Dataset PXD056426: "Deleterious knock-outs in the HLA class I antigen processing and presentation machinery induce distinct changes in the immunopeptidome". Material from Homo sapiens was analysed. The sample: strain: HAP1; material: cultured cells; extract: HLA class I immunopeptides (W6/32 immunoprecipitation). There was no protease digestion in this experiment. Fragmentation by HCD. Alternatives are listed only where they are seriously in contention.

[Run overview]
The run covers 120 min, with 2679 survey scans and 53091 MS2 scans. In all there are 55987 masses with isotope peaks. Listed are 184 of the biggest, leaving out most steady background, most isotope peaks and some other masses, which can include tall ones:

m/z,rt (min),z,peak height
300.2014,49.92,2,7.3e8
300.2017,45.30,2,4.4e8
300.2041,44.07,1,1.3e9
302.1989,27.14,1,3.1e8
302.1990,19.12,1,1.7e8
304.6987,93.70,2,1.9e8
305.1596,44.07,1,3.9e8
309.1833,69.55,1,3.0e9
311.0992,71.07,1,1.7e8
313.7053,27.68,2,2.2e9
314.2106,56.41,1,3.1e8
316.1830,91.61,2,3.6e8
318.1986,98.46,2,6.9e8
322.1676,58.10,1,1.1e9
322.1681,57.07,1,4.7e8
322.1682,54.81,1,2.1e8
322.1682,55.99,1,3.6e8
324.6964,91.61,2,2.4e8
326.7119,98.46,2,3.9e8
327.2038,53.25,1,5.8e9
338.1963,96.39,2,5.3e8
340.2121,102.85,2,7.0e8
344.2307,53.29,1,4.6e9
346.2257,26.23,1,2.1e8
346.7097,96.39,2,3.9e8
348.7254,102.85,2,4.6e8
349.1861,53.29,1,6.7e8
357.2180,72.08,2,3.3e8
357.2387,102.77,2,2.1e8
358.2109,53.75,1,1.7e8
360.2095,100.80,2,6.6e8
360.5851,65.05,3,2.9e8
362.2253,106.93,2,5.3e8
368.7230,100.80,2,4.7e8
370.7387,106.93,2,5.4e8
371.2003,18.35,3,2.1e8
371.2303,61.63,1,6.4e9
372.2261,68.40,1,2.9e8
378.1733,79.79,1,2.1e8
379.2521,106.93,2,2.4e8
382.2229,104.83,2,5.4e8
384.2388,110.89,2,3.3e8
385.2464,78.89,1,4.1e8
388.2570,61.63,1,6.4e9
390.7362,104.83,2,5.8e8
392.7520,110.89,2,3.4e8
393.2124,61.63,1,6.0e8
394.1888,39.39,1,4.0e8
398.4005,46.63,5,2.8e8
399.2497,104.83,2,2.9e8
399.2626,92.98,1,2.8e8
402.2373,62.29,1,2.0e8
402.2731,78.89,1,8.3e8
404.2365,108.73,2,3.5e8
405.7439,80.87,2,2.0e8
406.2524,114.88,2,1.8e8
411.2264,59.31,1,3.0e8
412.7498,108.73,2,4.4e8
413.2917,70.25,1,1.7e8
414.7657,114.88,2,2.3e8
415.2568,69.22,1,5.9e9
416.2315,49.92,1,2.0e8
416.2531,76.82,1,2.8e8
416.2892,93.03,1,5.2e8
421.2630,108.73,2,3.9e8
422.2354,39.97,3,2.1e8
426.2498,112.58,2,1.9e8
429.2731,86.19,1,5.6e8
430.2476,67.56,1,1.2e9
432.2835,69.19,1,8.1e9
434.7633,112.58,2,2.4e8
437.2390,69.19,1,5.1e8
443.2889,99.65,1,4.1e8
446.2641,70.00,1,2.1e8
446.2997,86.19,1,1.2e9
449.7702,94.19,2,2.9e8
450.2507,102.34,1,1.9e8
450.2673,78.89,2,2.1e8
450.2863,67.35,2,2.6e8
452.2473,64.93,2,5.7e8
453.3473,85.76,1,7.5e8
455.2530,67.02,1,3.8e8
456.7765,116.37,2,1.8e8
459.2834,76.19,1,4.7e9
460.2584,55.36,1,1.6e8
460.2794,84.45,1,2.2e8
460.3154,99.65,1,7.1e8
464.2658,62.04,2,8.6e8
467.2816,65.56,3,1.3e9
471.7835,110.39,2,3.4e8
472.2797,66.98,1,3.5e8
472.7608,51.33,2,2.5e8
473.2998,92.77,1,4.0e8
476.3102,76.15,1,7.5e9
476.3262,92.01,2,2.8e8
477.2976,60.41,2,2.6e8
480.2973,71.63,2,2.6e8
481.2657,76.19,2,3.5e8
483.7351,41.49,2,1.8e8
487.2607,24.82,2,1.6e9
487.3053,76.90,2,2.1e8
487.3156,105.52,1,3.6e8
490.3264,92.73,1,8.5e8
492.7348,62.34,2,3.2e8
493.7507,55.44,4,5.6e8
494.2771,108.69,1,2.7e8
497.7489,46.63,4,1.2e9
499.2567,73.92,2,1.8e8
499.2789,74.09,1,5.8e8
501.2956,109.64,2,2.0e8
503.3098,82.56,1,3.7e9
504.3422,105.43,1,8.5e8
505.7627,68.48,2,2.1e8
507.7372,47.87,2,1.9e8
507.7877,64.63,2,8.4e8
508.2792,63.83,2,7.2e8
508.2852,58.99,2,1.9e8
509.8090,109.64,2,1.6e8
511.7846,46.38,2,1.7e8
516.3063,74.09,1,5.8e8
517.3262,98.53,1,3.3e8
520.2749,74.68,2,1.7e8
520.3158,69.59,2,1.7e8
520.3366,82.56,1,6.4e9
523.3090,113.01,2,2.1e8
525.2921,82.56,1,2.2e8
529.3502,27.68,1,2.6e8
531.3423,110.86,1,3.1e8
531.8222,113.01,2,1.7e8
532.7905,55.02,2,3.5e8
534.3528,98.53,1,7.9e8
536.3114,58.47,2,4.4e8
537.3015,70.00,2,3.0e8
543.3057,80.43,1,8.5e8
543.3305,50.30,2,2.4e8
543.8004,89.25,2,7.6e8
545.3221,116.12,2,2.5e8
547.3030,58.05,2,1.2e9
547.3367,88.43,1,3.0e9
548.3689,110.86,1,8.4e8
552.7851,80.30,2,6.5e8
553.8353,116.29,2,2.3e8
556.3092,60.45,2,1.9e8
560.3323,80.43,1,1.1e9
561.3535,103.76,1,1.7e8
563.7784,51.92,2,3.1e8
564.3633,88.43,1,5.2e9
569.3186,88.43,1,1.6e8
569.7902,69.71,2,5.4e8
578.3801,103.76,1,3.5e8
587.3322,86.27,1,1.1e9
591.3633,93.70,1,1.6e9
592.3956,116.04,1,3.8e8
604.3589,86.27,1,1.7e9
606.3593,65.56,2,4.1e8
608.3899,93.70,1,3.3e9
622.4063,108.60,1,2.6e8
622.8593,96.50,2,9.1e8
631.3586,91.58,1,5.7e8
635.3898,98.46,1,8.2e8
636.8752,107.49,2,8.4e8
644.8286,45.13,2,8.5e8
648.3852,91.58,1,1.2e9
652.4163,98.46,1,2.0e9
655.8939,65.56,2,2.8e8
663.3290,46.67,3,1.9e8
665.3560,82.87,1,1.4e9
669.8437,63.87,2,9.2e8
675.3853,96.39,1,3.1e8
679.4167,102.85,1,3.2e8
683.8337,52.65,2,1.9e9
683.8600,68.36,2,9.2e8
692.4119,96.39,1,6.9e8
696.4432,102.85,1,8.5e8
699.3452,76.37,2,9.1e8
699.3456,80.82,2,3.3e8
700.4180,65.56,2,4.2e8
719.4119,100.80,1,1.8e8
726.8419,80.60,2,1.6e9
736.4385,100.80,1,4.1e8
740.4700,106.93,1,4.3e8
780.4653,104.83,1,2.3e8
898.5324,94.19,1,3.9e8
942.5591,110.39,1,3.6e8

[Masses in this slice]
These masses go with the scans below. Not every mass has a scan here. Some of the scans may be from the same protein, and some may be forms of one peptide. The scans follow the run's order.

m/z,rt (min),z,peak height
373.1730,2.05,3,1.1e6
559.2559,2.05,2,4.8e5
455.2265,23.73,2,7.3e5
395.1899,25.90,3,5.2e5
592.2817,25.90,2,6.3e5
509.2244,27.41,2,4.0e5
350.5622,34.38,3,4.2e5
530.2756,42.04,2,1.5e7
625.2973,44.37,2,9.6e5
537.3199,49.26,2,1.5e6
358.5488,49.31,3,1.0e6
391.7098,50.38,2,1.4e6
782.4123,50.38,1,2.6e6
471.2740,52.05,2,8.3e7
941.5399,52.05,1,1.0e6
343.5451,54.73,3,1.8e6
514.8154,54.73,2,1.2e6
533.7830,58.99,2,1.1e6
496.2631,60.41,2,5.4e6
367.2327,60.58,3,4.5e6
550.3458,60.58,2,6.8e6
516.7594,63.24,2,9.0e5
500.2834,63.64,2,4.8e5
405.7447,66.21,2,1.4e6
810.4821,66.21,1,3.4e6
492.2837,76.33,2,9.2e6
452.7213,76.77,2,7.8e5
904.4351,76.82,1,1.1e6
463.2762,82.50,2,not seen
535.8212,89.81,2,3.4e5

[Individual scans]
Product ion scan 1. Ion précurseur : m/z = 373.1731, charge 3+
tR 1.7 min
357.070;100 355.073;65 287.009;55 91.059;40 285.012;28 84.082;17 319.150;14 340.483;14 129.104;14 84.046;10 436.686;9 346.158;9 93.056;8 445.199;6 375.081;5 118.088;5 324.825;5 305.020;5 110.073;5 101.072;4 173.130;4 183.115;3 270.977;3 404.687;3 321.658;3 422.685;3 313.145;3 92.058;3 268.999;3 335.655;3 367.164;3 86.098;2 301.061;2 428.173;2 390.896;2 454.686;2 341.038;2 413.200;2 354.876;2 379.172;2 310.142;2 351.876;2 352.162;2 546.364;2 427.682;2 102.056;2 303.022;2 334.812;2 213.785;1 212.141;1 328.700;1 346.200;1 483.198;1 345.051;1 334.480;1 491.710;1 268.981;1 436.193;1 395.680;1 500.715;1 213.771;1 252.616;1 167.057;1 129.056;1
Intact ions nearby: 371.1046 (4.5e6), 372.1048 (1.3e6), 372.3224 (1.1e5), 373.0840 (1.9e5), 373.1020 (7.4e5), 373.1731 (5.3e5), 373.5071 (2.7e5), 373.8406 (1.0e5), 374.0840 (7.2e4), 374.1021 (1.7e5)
Ion assignments: 84.046: imm E-H2O, 84.082: imm K-NH3, 101.072: imm Q, 102.056: imm E, 110.073: imm H, 118.088: y1, 212.141: b2-CH4SO, 335.655: b5++, 379.172: b6++, 427.682: b7-H2O++, 428.173: b7-NH3++, 436.686: b7++, 491.710: b8-H2O++, 500.715: b8++
Rank 1: KM[+15.9949]QEHSDQV, 0.90
From: DNA replication licensing factor MCM7 (MCM7, P33993)

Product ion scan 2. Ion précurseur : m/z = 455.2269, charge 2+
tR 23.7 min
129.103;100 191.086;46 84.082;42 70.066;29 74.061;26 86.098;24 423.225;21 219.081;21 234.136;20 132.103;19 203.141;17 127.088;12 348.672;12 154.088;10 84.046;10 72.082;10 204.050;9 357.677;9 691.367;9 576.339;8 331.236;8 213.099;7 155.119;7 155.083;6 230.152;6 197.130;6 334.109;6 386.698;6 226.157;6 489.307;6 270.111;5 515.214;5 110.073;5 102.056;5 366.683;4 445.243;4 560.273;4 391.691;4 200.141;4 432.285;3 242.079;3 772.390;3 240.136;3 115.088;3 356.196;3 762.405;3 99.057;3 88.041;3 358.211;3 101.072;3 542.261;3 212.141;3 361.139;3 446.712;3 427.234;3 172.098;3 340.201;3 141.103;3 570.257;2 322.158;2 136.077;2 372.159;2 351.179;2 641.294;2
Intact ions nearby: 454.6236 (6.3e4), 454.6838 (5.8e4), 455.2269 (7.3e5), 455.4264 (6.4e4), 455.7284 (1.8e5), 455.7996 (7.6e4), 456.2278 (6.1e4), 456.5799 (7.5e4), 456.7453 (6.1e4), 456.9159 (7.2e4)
Ion assignments: 74.061: imm T, 84.082: imm K-NH3, 86.098: imm L/I, 88.041: imm D, 132.103: y1, 155.083: b2-CH4SO, 191.086: a2, 203.141: y2, 219.081: b2, 270.111: b3-CH4SO, 331.236: y3, 334.109: b3, 358.211: internal GTKA, 361.139: internal DSGT, 423.225: parent-CH4SO++, 432.285: y4, 446.712: parent-NH3++, 489.307: y5, 515.214: b6-CH4SO, 576.339: y6, 691.367: y7, 762.405: y8
Rank 1: M[+15.9949]ADSGTKAL, 0.99
From: Protein PRR14L (PRR14L, Q5THK1)

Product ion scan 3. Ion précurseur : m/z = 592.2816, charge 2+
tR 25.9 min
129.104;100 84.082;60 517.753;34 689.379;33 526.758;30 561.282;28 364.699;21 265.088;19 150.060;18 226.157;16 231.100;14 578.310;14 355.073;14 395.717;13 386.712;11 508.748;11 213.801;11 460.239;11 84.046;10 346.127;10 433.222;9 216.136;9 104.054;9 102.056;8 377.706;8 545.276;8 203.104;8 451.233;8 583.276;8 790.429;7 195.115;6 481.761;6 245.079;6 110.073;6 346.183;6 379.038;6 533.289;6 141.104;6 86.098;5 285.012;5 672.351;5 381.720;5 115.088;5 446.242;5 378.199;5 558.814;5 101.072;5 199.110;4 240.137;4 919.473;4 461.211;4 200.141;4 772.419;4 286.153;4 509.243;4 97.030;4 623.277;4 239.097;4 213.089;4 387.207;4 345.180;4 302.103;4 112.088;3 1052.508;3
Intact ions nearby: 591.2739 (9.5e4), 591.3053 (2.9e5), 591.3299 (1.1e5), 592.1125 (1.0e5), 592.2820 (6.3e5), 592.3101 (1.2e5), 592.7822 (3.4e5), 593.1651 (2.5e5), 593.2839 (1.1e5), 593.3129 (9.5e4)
Ion assignments: 84.046: imm E-H2O, 84.082: imm K-NH3, 101.072: imm Q, 102.056: imm E, 104.054: imm M, 112.088: imm R-NH3, 150.060: y1, 265.088: y2, 286.153: b2, 346.127: internal TED, 386.712: b6-H2O++, 387.207: b6-NH3++, 395.717: b6++, 433.222: b3, 451.233: b7-H2O++, 460.239: b7++, 508.748: b8-H2O++, 509.243: b8-NH3++, 517.753: b8++, 533.289: a4, 561.282: b4, 583.276: parent-H2O++, 623.277: y5, 672.351: b5-NH3, 689.379: b5, 772.419: b6-H2O, 790.429: b6, 919.473: b7
Rank 1: REFQKTEDM, 0.99
From: DISP complex protein LRCH3 (LRCH3, Q96II8)

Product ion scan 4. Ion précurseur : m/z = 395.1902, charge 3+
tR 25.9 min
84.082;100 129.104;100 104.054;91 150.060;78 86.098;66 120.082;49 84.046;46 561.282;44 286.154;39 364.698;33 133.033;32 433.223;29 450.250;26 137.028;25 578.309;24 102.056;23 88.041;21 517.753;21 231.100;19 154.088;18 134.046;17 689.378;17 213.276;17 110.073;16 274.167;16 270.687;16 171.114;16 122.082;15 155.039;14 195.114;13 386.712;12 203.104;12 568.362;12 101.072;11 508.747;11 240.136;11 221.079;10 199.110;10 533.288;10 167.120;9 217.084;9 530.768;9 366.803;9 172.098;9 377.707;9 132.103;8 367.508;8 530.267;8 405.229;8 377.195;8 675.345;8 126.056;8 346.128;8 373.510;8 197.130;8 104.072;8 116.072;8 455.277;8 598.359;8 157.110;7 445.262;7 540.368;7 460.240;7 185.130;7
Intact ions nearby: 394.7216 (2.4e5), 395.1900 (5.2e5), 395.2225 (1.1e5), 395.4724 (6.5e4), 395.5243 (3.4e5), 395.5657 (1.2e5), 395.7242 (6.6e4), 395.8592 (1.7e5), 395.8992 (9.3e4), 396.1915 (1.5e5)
The same neutral mass as scan 3, in a different charge state and at about the same time. Shared peaks include scan 3's b2, b3, b4, b5, b7++, b8++ and y1.
Ion assignments: 84.046: imm E-H2O, 84.082: imm K-NH3, 88.041: imm D, 101.072: imm Q, 102.056: imm E, 104.054: imm M, 120.082: imm F, 150.060: y1, 286.154: b2, 346.128: internal TED, 386.712: b6-H2O++, 405.229: a3, 433.223: b3, 460.240: b7++, 508.747: b8-H2O++, 517.753: b8++, 533.288: a4, 561.282: b4, 689.378: b5
Rank 1: REFQKTEDM, 0.99
From: DISP complex protein LRCH3 (LRCH3, Q96II8)

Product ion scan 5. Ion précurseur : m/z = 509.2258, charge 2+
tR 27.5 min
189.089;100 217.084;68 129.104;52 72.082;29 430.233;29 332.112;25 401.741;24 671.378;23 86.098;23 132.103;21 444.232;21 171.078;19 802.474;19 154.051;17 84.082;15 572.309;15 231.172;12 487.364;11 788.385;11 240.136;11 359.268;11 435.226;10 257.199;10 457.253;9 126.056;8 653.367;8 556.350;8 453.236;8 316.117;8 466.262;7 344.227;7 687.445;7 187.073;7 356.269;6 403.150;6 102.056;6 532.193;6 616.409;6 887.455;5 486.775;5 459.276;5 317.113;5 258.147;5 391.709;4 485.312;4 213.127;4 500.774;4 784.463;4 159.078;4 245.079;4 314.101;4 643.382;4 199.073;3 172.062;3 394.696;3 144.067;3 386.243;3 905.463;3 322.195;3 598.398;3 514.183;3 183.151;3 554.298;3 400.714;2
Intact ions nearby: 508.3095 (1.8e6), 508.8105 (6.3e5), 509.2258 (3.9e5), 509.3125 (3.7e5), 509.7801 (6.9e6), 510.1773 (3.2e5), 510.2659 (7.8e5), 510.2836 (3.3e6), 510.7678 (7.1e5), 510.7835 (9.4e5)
Ion assignments: 86.098: imm L/I, 102.056: imm E, 132.103: y1, 189.089: a2, 199.073: b2-H2O, 217.084: b2, 314.101: b3-H2O, 316.117: internal EDA, 332.112: b3, 403.150: b4, 514.183: b5-NH3
Rank 1: SEDAQM[+15.9949]HAL, 0.98
From: Sestrin-1 (SESN1, Q9Y6P5)

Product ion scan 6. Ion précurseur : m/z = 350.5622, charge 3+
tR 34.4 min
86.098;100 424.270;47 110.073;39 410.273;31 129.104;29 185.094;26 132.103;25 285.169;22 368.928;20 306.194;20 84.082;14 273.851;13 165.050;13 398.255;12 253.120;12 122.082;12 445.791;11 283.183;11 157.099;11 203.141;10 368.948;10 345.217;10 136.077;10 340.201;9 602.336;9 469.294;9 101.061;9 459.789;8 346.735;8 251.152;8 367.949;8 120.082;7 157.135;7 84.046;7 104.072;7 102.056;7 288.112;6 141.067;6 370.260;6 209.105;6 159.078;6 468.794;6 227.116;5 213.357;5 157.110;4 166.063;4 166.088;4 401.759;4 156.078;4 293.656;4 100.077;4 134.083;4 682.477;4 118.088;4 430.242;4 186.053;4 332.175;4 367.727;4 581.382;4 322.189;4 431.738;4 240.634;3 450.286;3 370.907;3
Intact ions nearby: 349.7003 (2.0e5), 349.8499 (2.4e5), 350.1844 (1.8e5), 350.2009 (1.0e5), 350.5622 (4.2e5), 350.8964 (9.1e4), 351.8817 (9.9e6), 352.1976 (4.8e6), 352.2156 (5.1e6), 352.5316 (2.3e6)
Ion assignments: 84.046: imm Q-NH3, 84.082: imm K-NH3, 86.098: imm L/I, 110.073: imm H, 132.103: y1, 134.083: b2-H2O++, 203.141: y2, 209.105: internal HA, 251.152: internal IH, 285.169: b2, 322.189: y3-H2O, 340.201: y3, 346.735: b6-H2O++, 370.260: a3, 398.255: b3, 424.270: b7++, 450.286: internal AKIH, 459.789: b8++, 469.294: b4, 581.382: y5
Rank 1: RQLAKIHAI, 0.98
From: Ethanolamine kinase 1 (ETNK1, Q9HBU6)

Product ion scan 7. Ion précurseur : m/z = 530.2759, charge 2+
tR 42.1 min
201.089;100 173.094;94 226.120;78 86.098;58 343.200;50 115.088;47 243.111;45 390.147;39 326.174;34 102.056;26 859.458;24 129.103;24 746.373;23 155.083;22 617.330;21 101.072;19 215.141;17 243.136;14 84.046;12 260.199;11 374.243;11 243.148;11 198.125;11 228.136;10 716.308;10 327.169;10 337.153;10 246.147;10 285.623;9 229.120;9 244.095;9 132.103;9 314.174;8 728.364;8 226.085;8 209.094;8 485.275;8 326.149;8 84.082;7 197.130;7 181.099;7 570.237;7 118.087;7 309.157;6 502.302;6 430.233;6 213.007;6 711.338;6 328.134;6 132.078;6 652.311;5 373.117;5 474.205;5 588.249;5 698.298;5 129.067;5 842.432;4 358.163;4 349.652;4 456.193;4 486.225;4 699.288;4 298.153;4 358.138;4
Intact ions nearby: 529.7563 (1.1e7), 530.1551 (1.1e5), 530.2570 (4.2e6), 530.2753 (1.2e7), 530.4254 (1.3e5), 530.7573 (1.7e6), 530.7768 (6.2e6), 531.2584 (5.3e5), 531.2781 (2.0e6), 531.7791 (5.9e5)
Ion assignments: 84.046: imm E-H2O, 84.082: imm K-NH3, 86.098: imm L/I, 101.072: imm Q, 102.056: imm E, 132.103: y1, 173.094: a2, 201.089: b2, 260.199: y2, 314.174: b3, 358.138: internal DQN, 358.163: internal LED, 374.243: y3, 430.233: y7++, 485.275: y4-NH3, 486.225: internal LEDQ, 502.302: y4, 617.330: y5, 728.364: y6-H2O, 746.373: y6, 842.432: y7-NH3, 859.458: y7
Rank 1: AELEDQNKL, 0.99
From: Microtubule cross-linking factor 2 (MTCL2, O94964)

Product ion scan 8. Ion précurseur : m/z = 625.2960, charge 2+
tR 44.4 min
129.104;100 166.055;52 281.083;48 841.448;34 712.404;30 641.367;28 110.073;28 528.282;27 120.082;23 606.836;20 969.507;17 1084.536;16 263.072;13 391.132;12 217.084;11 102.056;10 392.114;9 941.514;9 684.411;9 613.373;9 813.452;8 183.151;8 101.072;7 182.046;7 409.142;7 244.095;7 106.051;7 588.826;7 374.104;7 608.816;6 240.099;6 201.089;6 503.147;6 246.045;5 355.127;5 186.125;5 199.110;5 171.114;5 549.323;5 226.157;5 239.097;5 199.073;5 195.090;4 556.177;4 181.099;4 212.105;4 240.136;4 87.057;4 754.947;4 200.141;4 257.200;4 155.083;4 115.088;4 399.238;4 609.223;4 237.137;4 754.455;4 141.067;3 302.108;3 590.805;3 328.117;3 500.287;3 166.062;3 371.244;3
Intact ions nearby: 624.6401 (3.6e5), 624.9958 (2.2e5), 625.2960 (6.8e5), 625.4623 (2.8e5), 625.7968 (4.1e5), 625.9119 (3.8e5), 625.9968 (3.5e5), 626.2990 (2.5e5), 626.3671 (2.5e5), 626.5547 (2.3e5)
Ion assignments: 101.072: imm Q, 102.056: imm E, 166.055: y1, 201.089: internal AE, 217.084: y2-CH4SO, 244.095: internal QD, 263.072: y2-H2O, 281.083: y2, 371.244: a3, 391.132: y3-H2O, 392.114: y3-NH3, 399.238: b3, 409.142: y3, 500.287: a4, 528.282: b4, 609.223: y5, 613.373: a5, 641.367: b5, 684.411: a6, 712.404: b6, 813.452: a7, 841.448: b7, 941.514: a8, 969.507: b8, 1084.536: b9
Rank 1: REIEIAEQDM[+15.9949], 0.99
From: S-adenosylhomocysteine hydrolase-like protein 1 (AHCYL1, O43865)

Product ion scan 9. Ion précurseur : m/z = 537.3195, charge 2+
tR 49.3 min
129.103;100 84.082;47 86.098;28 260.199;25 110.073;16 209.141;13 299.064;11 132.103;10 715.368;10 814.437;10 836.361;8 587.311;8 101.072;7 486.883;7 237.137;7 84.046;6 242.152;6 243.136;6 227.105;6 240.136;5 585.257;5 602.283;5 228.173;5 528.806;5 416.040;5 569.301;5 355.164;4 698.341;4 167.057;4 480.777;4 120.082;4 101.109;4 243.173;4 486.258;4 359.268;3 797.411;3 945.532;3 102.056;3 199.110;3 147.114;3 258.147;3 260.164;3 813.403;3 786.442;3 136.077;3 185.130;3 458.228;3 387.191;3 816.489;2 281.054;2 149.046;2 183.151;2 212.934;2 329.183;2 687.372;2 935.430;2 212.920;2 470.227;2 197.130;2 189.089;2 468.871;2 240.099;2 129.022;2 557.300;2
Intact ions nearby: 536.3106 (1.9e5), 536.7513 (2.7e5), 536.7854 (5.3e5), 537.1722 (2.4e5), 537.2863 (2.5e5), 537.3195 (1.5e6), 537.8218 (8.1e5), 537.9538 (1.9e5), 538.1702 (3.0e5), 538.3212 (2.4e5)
Ion assignments: 84.046: imm E-H2O, 84.082: imm K-NH3, 86.098: imm L/I, 101.109: a1, 102.056: imm E, 132.103: y1, 240.136: b2-H2O, 243.173: y2-NH3, 258.147: b2, 260.199: y2, 329.183: internal TNI, 359.268: y3, 387.191: b3, 458.228: internal ETNI, 470.227: b4-H2O, 528.806: parent-NH3++, 585.257: b5-NH3, 602.283: b5, 687.372: a6, 698.341: b6-NH3, 715.368: b6, 786.442: a7, 797.411: b7-NH3, 814.437: b7, 816.489: y7, 945.532: y8
Rank 1: KEETNIVKL, 0.99
From: A-kinase anchor protein 9 (AKAP9, Q99996)

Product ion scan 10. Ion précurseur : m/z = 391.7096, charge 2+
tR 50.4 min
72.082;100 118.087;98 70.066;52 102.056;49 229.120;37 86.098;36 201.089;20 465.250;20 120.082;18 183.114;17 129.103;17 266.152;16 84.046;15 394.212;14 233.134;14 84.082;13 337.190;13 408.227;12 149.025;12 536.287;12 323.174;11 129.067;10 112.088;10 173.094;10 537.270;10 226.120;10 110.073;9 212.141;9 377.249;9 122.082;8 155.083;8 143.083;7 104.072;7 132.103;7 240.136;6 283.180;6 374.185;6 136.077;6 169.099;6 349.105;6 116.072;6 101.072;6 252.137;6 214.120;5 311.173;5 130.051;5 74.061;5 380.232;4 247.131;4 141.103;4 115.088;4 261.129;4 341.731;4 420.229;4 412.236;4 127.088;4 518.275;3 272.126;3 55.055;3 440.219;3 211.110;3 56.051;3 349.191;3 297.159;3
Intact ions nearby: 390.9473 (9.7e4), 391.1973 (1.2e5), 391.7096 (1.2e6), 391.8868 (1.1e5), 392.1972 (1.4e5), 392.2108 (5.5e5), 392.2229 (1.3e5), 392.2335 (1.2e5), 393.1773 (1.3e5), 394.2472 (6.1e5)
Ion assignments: 70.066: imm P, 72.082: imm V, 84.046: imm E-H2O, 101.072: a2, 102.056: imm E, 115.088: internal AA-CO, 118.087: y1, 127.088: internal GP-CO, 129.067: b2, 141.103: internal PA-CO, 143.083: internal AA, 155.083: internal GP, 169.099: internal PA, 173.094: internal AE-CO, 201.089: internal AE, 214.120: internal AAA, 226.120: b3, 229.120: y2-H2O, 240.136: internal PAA, 247.131: y2, 252.137: internal GPP, 266.152: internal PPA, 272.126: internal AAE, 311.173: internal PAAA, 323.174: b4, 337.190: internal PPAA, 394.212: b5, 408.227: internal PPAAA, 440.219: internal PAAAE, 465.250: b6, 518.275: b7-H2O, 536.287: b7, 537.270: internal PPAAAE
Rank 1: AGPPAAAEV, 0.95
From: Ankyrin repeat domain-containing protein 17 (ANKRD17, O75179)

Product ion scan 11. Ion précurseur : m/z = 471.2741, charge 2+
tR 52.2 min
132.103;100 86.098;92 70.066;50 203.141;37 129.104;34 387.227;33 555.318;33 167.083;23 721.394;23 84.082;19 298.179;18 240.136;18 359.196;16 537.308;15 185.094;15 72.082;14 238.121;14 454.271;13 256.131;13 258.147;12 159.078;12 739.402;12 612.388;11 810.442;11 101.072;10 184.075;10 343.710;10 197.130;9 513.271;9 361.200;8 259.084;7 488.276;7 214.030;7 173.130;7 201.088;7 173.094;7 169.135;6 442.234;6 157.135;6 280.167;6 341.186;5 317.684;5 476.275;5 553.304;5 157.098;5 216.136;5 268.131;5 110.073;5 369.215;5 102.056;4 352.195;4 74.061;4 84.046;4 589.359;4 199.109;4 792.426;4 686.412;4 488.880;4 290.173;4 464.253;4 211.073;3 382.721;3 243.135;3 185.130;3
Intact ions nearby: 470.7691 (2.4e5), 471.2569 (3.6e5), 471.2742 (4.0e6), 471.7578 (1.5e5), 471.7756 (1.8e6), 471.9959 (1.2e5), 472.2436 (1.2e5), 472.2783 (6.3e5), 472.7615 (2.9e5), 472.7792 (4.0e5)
Ion assignments: 70.066: imm P, 72.082: imm V, 74.061: imm T, 84.046: imm E-H2O, 84.082: imm K-NH3, 86.098: imm L/I, 102.056: imm E, 132.103: y1, 157.098: internal PS-CO, 159.078: internal SA, 167.083: internal PS-H2O, 169.135: internal PV-CO, 185.094: internal PS, 185.130: y2-H2O, 197.130: internal PV, 199.109: internal TP, 203.141: y2, 238.121: internal PSA-H2O, 240.136: b2-H2O, 256.131: internal PSA, 258.147: b2, 280.167: internal PVT-H2O, 290.173: y3, 298.179: internal PVT, 317.684: b6-H2O++, 361.200: b7-H2O++, 369.215: y4-H2O, 387.227: y4, 454.271: b4, 488.276: y5, 537.308: b5-H2O, 553.304: internal PVTPSA, 555.318: b5, 721.394: b7-H2O, 739.402: b7, 792.426: b8-H2O, 810.442: b8
Rank 1: KEPVTPSAL, 0.99
From: Aurora kinase B (AURKB, Q96GD4)

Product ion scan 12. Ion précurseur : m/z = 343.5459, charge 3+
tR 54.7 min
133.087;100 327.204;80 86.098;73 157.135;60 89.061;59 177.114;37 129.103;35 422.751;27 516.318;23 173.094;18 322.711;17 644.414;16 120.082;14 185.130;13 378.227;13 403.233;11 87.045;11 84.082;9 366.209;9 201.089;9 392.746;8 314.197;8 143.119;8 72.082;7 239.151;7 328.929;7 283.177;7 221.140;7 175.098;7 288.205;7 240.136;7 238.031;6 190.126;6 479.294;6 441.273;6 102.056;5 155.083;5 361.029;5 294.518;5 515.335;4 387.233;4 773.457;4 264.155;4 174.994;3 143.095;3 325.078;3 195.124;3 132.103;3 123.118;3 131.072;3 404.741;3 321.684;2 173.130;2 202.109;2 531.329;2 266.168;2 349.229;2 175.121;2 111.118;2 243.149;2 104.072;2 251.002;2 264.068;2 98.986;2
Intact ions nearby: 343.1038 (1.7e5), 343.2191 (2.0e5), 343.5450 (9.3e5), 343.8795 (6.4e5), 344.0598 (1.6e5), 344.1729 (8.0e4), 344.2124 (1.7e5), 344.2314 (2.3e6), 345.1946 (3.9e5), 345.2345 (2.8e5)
Ion assignments: 84.082: imm K-NH3, 86.098: imm L/I, 102.056: imm E, 132.103: y1, 157.135: a2, 185.130: b2, 288.205: y2, 314.197: y5-NH3++, 322.711: y5++, 378.227: y6-H2O++, 387.233: y6++, 403.233: y3, 422.751: y7++, 479.294: y8++, 516.318: y4, 644.414: y5, 773.457: y6
Rank 1: ALAEKLDRL, 0.99
From: Protein KRBA1 (KRBA1, A5PL33)

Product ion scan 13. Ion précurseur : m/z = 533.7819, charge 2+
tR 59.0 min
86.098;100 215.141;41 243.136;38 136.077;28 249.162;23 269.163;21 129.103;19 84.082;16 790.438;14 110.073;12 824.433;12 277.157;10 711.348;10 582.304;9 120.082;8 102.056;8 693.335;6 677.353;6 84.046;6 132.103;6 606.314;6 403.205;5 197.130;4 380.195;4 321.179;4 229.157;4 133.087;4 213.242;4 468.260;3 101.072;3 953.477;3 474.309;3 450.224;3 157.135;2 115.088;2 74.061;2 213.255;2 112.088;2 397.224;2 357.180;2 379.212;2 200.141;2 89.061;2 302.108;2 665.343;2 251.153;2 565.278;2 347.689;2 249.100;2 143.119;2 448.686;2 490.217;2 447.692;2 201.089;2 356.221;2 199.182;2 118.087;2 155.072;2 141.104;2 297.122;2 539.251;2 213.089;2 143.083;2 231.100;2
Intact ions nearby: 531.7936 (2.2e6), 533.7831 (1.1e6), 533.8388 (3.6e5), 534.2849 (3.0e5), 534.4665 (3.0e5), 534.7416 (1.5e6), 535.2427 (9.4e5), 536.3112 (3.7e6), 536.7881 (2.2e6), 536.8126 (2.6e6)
Ion assignments: 84.046: imm E-H2O, 86.098: imm L/I, 101.072: imm Q, 102.056: imm E, 110.073: imm H, 132.103: y1, 215.141: a2, 243.136: b2, 251.153: y2-H2O, 269.163: y2, 356.221: b3, 357.180: internal IEN, 379.212: y3-H2O, 380.195: y3-NH3, 397.224: y3, 468.260: y4, 565.278: y5-NH3, 582.304: y5, 693.335: y6-H2O, 711.348: y6, 824.433: y7, 953.477: y8
Rank 1: IEIENAQHL, 0.90
From: Rho GTPase-activating protein SYDE2 (SYDE2, Q5VT97)

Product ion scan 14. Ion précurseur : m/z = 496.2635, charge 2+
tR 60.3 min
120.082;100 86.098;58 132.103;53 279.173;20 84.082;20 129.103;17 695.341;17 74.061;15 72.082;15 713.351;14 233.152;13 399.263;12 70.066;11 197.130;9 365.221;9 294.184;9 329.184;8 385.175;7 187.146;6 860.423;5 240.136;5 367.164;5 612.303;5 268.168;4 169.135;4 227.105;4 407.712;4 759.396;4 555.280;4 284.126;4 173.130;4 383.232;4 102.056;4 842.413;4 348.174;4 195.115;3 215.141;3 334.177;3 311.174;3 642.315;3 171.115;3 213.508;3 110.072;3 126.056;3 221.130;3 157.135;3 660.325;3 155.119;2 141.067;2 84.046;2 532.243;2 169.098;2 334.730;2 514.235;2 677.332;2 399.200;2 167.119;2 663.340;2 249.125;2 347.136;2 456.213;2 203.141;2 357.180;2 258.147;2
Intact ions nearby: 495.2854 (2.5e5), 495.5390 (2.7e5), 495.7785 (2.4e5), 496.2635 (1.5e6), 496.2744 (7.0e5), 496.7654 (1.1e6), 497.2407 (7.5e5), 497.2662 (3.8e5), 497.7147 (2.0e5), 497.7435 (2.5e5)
Ion assignments: 70.066: imm P, 74.061: imm T, 84.046: imm E-H2O, 84.082: imm K-NH3, 86.098: imm L/I, 102.056: imm E, 120.082: imm F, 132.103: y1, 169.098: internal AP, 221.130: internal TF-CO, 227.105: internal PE, 240.136: b2-H2O, 249.125: internal TF, 258.147: b2, 279.173: y2, 284.126: internal PEG, 311.174: b3-H2O, 329.184: b3, 348.174: b7-H2O++, 357.180: b7++, 385.175: internal PEGT, 532.243: internal PEGTF, 555.280: b5, 612.303: b6, 663.340: y6, 695.341: b7-H2O, 713.351: b7, 842.413: b8-H2O, 860.423: b8
Rank 1: KEAPEGTFL, 0.99
From: Suppressor of cytokine signaling 2 (SOCS2, O14508)

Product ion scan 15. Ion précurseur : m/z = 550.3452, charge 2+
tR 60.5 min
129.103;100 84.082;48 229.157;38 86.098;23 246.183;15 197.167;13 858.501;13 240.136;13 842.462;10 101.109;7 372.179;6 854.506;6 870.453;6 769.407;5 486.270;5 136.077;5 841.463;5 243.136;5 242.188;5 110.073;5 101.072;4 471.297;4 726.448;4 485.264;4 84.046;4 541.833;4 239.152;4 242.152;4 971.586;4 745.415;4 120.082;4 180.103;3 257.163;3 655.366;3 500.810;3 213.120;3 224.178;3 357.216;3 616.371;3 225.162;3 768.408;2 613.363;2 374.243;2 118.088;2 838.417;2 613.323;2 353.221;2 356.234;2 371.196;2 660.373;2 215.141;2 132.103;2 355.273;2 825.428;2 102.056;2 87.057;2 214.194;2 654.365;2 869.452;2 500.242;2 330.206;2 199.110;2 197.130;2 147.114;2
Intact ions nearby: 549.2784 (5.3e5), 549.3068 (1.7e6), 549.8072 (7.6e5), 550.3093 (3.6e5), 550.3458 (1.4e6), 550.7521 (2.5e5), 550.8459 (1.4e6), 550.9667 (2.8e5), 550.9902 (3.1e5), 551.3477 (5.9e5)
Ion assignments: 84.046: imm E-H2O, 84.082: imm K-NH3, 86.098: imm L/I, 101.072: imm Q, 101.109: a1, 102.056: imm E, 118.088: y1, 214.194: a2, 224.178: b2-H2O, 225.162: b2-NH3, 229.157: y2-NH3, 242.188: b2, 246.183: y2, 355.273: b3, 356.234: y3-H2O, 357.216: y3-NH3, 371.196: internal ELQ, 372.179: internal LEE, 374.243: y3, 485.264: internal ILEE, 500.242: internal EELQ, 541.833: parent-NH3++, 613.363: b5, 616.371: y5, 726.448: b6, 745.415: y6, 854.506: b7, 858.501: y7, 971.586: y8
Rank 1: KILEELQKV, 0.99
From: Ankyrin repeat domain-containing protein 17 (ANKRD17, O75179)

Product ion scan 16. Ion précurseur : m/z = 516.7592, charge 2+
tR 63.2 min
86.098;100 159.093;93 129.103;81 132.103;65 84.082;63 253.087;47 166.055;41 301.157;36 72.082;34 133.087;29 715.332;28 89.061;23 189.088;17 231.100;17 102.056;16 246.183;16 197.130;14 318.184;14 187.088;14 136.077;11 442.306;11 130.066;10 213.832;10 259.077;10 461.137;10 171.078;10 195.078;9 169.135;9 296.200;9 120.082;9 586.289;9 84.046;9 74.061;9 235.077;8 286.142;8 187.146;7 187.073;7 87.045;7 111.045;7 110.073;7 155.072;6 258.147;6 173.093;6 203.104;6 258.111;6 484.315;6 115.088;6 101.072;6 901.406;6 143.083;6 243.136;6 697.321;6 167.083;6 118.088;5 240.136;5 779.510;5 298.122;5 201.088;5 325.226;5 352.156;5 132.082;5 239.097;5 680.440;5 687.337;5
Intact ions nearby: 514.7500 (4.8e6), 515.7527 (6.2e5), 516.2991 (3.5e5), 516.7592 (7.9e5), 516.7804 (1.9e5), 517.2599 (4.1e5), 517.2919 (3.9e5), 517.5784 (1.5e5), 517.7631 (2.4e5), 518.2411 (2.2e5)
Ion assignments: 84.046: imm E-H2O, 84.082: imm K-NH3, 86.098: imm L/I, 102.056: imm E, 132.103: y1, 159.093: imm W, 240.136: b2-H2O, 258.111: internal AEG, 258.147: b2, 318.184: y2, 586.289: b6, 687.337: a7, 697.321: b7-H2O, 715.332: b7, 901.406: b8
Rank 1: KEAEGAEWL, 0.99
From: Elongator complex protein 2 (ELP2, Q6IA86)
Probably co-isolated: KLLEPVVSM[+15.9949] (2+, m/z 516.30): 166.055: y1, 253.087: y2, 352.156: y3, 484.315: b4, 680.440: b6, 779.510: b7

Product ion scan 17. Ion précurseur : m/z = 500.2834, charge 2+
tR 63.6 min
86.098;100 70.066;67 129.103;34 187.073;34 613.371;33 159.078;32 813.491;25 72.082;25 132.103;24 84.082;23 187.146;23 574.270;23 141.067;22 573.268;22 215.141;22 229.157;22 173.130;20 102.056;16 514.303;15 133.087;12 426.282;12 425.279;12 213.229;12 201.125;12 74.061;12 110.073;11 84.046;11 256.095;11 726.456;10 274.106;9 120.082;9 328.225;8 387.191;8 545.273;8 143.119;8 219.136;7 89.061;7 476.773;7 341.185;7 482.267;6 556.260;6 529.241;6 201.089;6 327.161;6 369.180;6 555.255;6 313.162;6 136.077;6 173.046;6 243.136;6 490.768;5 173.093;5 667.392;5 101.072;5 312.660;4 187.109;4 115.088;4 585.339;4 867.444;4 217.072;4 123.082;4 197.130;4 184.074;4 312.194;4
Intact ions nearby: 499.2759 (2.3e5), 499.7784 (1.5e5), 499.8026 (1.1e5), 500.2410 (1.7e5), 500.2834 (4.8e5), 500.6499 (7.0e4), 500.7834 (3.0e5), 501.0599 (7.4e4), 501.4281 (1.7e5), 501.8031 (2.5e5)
Ion assignments: 70.066: imm P, 72.082: imm V, 84.046: imm E-H2O, 86.098: imm L/I, 102.056: imm E, 132.103: y1, 159.078: a2, 173.130: internal SL-CO, 187.073: b2, 201.125: internal SL, 229.157: y2, 256.095: b3-H2O, 274.106: b3, 369.180: b4-H2O, 387.191: b4, 514.303: y4, 613.371: y5, 726.456: y6, 813.491: y7
Rank 1: GESLVREPL, 0.99
From: DNA ligase 1 (LIG1, P18858)

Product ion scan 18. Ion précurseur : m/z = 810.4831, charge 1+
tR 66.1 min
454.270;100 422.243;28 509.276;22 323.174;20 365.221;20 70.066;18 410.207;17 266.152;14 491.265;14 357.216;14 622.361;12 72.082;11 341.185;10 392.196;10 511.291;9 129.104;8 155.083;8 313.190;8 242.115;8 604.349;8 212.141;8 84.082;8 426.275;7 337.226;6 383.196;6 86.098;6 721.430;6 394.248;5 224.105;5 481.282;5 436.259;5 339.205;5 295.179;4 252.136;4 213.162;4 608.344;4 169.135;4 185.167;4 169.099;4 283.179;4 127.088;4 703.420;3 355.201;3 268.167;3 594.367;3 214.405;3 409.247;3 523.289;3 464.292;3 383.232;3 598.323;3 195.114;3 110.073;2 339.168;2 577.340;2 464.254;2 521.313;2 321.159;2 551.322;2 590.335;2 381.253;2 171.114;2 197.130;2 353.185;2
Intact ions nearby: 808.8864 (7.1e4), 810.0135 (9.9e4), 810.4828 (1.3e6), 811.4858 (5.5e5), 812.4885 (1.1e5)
Ion assignments: 70.066: imm P, 72.082: imm V, 86.098: imm L/I, 171.114: y2-H2O, 185.167: a2, 213.162: b2, 224.105: internal SGP-H2O, 242.115: internal SGP, 252.136: internal GPP, 266.152: internal PPA, 268.167: internal PAV, 323.174: internal GPPA, 339.168: internal SGPP, 339.205: b4-H2O, 355.201: internal LSGP, 357.216: b4, 365.221: internal PPAV, 426.275: a5, 436.259: b5-H2O, 454.270: b5, 511.291: y6, 551.322: b6, 594.367: a7, 598.323: y7, 604.349: b7-H2O, 622.361: b7, 703.420: b8-H2O, 721.430: b8
Rank 1: VLSGPPAVA, 0.99
From: Slit homolog 3 protein (SLIT3, O75094)

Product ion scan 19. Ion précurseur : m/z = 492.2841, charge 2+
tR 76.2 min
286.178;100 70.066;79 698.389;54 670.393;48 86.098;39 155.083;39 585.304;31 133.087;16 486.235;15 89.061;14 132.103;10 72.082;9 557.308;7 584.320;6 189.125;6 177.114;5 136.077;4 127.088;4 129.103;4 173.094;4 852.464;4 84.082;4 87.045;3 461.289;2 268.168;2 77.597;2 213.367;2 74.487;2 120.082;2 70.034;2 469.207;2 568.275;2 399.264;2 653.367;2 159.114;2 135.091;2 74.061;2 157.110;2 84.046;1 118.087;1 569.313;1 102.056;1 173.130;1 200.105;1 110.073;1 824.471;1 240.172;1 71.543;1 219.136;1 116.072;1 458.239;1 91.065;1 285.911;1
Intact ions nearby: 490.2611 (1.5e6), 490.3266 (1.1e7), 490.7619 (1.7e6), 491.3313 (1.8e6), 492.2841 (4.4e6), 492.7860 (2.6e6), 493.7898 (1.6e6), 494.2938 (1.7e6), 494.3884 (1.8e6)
Ion assignments: 70.066: imm P, 72.082: imm V, 84.046: imm E-H2O, 86.098: imm L/I, 102.056: imm E, 127.088: internal PG-CO, 132.103: y1, 155.083: internal PG, 189.125: y2, 268.168: y3-H2O, 286.178: y3, 399.264: y4, 458.239: a4, 469.207: b4-NH3, 486.235: b4, 557.308: a5, 568.275: b5-NH3, 585.304: b5, 670.393: a6, 698.389: b6, 824.471: a8, 852.464: b8
Rank 1: REAEVLPGL, 0.95
From: Microtubule cross-linking factor 2 (MTCL2, O94964)

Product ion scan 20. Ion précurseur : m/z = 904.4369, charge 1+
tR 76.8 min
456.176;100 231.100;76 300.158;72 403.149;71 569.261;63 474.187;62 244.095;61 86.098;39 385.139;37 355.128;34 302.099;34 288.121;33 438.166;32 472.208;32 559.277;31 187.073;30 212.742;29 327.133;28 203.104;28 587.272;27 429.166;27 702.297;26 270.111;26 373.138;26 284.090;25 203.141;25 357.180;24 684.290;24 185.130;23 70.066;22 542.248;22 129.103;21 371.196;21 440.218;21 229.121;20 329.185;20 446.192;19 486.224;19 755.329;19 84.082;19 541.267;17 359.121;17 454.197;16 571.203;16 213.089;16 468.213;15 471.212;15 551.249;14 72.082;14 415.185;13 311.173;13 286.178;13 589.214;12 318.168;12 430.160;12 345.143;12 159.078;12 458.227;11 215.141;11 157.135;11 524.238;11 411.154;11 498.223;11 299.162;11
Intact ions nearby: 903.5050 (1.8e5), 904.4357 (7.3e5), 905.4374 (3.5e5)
Ion assignments: 86.098: imm L/I, 185.130: y2-H2O, 203.104: a2, 203.141: y2, 231.100: b2, 244.095: internal GDA, 284.090: internal EGD-H2O, 288.121: b3, 300.158: y3-H2O, 302.099: internal EGD, 318.168: y3, 357.180: internal GDAL, 371.196: internal ALDA, 373.138: internal EGDA, 385.139: b4-H2O, 403.149: b4, 415.185: internal DALD, 446.192: a5, 456.176: b5-H2O, 474.187: b5, 559.277: a6, 569.261: b6-H2O, 587.272: b6, 684.290: b7-H2O, 702.297: b7, 755.329: b8-H2O
Rank 1: TEGDALDAL, 0.99
From: DNA-directed RNA polymerases I, II, and III subunit RPABC5 (POLR2L, P62875)

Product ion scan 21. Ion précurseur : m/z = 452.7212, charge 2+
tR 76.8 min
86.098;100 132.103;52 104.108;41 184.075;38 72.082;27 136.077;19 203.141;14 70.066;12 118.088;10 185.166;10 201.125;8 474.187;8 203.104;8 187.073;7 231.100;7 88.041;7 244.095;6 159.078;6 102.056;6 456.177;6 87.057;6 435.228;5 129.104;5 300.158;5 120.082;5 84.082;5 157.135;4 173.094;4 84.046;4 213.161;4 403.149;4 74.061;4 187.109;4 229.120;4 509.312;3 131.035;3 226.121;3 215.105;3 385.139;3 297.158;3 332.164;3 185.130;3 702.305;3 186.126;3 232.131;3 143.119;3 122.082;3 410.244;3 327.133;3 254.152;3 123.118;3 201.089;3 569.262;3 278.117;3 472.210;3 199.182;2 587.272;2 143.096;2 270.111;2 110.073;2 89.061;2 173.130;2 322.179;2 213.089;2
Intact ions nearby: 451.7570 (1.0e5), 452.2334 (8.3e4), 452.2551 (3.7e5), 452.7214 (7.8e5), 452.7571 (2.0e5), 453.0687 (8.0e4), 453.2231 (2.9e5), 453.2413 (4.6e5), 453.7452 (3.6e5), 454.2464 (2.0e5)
Same neutral mass as scan 20, in a different charge state and at about the same time. The peaks in common include scan 20's b2, b4, b5, b6, b7 and y2.
Ion assignments: 74.061: a1, 84.046: imm E-H2O, 86.098: imm L/I, 88.041: imm D, 102.056: imm E, 132.103: y1, 159.078: internal EG-CO, 185.130: y2-H2O, 187.073: internal EG, 201.125: internal LD-CO, 203.104: a2, 203.141: y2, 213.089: b2-H2O, 229.120: internal LD, 231.100: b2, 244.095: internal GDA, 270.111: b3-H2O, 300.158: y3-H2O, 385.139: b4-H2O, 403.149: b4, 456.177: b5-H2O, 474.187: b5, 569.262: b6-H2O, 587.272: b6, 702.305: b7
Rank 1: TEGDALDAL, 0.99
From: DNA-directed RNA polymerases I, II, and III subunit RPABC5 (POLR2L, P62875)

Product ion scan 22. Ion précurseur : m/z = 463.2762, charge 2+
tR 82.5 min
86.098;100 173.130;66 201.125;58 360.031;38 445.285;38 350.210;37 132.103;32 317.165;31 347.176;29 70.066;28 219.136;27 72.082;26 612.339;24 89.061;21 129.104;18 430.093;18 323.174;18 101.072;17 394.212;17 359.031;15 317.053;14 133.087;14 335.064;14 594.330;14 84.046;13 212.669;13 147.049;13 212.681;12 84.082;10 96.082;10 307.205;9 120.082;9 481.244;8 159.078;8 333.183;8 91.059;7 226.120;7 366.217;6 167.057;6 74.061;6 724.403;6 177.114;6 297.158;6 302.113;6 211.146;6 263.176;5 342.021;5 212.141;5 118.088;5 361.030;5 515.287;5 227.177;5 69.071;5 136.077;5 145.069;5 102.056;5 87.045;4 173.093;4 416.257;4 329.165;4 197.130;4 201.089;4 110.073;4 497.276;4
Ion assignments: 70.066: imm P, 72.082: imm V, 74.061: a1, 84.046: imm Q-NH3, 86.098: imm L/I, 101.072: imm Q, 132.103: y1, 173.130: a2, 201.125: b2, 219.136: y2, 297.158: internal PQA, 323.174: internal PPQ, 394.212: internal PPQA, 481.244: internal PPQAS, 497.276: y5-H2O, 515.287: y5, 594.330: y6-H2O, 612.339: y6
Rank 1: TVIPPQASL, 0.99
From: Peptidyl-prolyl cis-trans isomerase FKBP10 (FKBP10, Q96AY3)

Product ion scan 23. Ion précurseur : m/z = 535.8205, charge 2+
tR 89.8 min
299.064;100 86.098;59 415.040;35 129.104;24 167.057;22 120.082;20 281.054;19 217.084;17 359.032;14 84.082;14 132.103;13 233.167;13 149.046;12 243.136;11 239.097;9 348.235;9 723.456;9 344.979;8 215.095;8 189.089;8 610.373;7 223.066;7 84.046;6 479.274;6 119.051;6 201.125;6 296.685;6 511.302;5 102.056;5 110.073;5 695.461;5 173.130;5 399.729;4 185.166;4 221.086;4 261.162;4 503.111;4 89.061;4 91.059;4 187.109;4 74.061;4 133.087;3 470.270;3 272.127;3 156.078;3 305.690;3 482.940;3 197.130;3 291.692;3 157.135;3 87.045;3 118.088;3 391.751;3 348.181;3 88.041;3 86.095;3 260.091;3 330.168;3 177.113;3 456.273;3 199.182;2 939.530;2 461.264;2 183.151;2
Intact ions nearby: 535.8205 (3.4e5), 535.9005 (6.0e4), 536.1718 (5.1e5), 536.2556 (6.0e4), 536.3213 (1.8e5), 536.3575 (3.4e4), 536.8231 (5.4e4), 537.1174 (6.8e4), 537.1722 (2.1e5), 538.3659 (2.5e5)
Ion assignments: 84.046: imm E-H2O, 86.098: imm L/I, 102.056: imm E, 110.073: imm H, 120.082: imm F, 132.103: y1, 233.167: a2, 243.136: y2-H2O, 261.162: b2, 296.685: b5-H2O++, 305.690: b5++, 330.168: y3-H2O, 348.181: y3, 461.264: y4, 470.270: b8++, 479.274: y8++, 511.302: b4, 610.373: b5, 695.461: a6, 723.456: b6, 939.530: b8
Rank 1: IFLHVLSEL, 0.99
From: E3 ubiquitin-protein ligase TTC3 (TTC3, P53804)

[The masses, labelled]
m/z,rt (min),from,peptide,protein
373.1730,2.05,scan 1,KM[+15.9949]QEHSDQV,MCM7
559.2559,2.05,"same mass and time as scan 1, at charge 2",KM[+15.9949]QEHSDQV,MCM7
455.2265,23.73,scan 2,M[+15.9949]ADSGTKAL,PRR14L
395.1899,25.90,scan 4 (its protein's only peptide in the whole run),REFQKTEDM,LRCH3 (rests on one peptide)
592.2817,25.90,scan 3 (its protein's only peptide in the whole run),REFQKTEDM,LRCH3 (rests on one peptide)
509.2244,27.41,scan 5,SEDAQM[+15.9949]HAL,SESN1
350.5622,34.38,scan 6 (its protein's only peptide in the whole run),RQLAKIHAI,ETNK1 (rests on one peptide)
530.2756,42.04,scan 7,AELEDQNKL,MTCL2
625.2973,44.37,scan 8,REIEIAEQDM[+15.9949],AHCYL1
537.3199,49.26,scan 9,KEETNIVKL,AKAP9
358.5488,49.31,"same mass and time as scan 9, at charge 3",KEETNIVKL,AKAP9
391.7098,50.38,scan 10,AGPPAAAEV,ANKRD17
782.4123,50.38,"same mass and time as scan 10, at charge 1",AGPPAAAEV,ANKRD17
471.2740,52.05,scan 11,KEPVTPSAL,AURKB
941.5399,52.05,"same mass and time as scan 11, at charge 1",KEPVTPSAL,AURKB
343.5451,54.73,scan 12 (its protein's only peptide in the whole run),ALAEKLDRL,KRBA1 (rests on one peptide)
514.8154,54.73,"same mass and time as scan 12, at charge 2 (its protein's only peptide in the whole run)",ALAEKLDRL,KRBA1 (rests on one peptide)
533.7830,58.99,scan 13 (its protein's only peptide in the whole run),IEIENAQHL,SYDE2 (rests on one peptide)
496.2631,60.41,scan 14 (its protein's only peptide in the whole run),KEAPEGTFL,SOCS2 (rests on one peptide)
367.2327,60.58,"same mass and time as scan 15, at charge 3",KILEELQKV,ANKRD17
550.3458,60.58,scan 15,KILEELQKV,ANKRD17
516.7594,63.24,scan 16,KEAEGAEWL,ELP2
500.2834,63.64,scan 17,GESLVREPL,LIG1
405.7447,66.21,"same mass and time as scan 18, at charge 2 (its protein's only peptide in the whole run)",VLSGPPAVA,SLIT3 (rests on one peptide)
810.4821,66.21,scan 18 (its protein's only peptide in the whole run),VLSGPPAVA,SLIT3 (rests on one peptide)
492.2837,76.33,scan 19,REAEVLPGL,MTCL2
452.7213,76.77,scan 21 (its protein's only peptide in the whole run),TEGDALDAL,POLR2L (rests on one peptide)
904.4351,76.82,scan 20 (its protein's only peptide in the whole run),TEGDALDAL,POLR2L (rests on one peptide)
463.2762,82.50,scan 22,TVIPPQASL,FKBP10
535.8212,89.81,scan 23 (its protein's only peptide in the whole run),IFLHVLSEL,TTC3 (rests on one peptide)

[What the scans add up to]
- Scans 7 and 19: 2 peptides of Microtubule cross-linking factor 2 (MTCL2, O94964). These scans cover residues 531-539 and 648-656 of its 1661 residues.
- Scans 10 and 15: 2 peptides of Ankyrin repeat domain-containing protein 17 (ANKRD17, O75179). These scans cover residues 27-35 and 864-872 of its 2603 residues.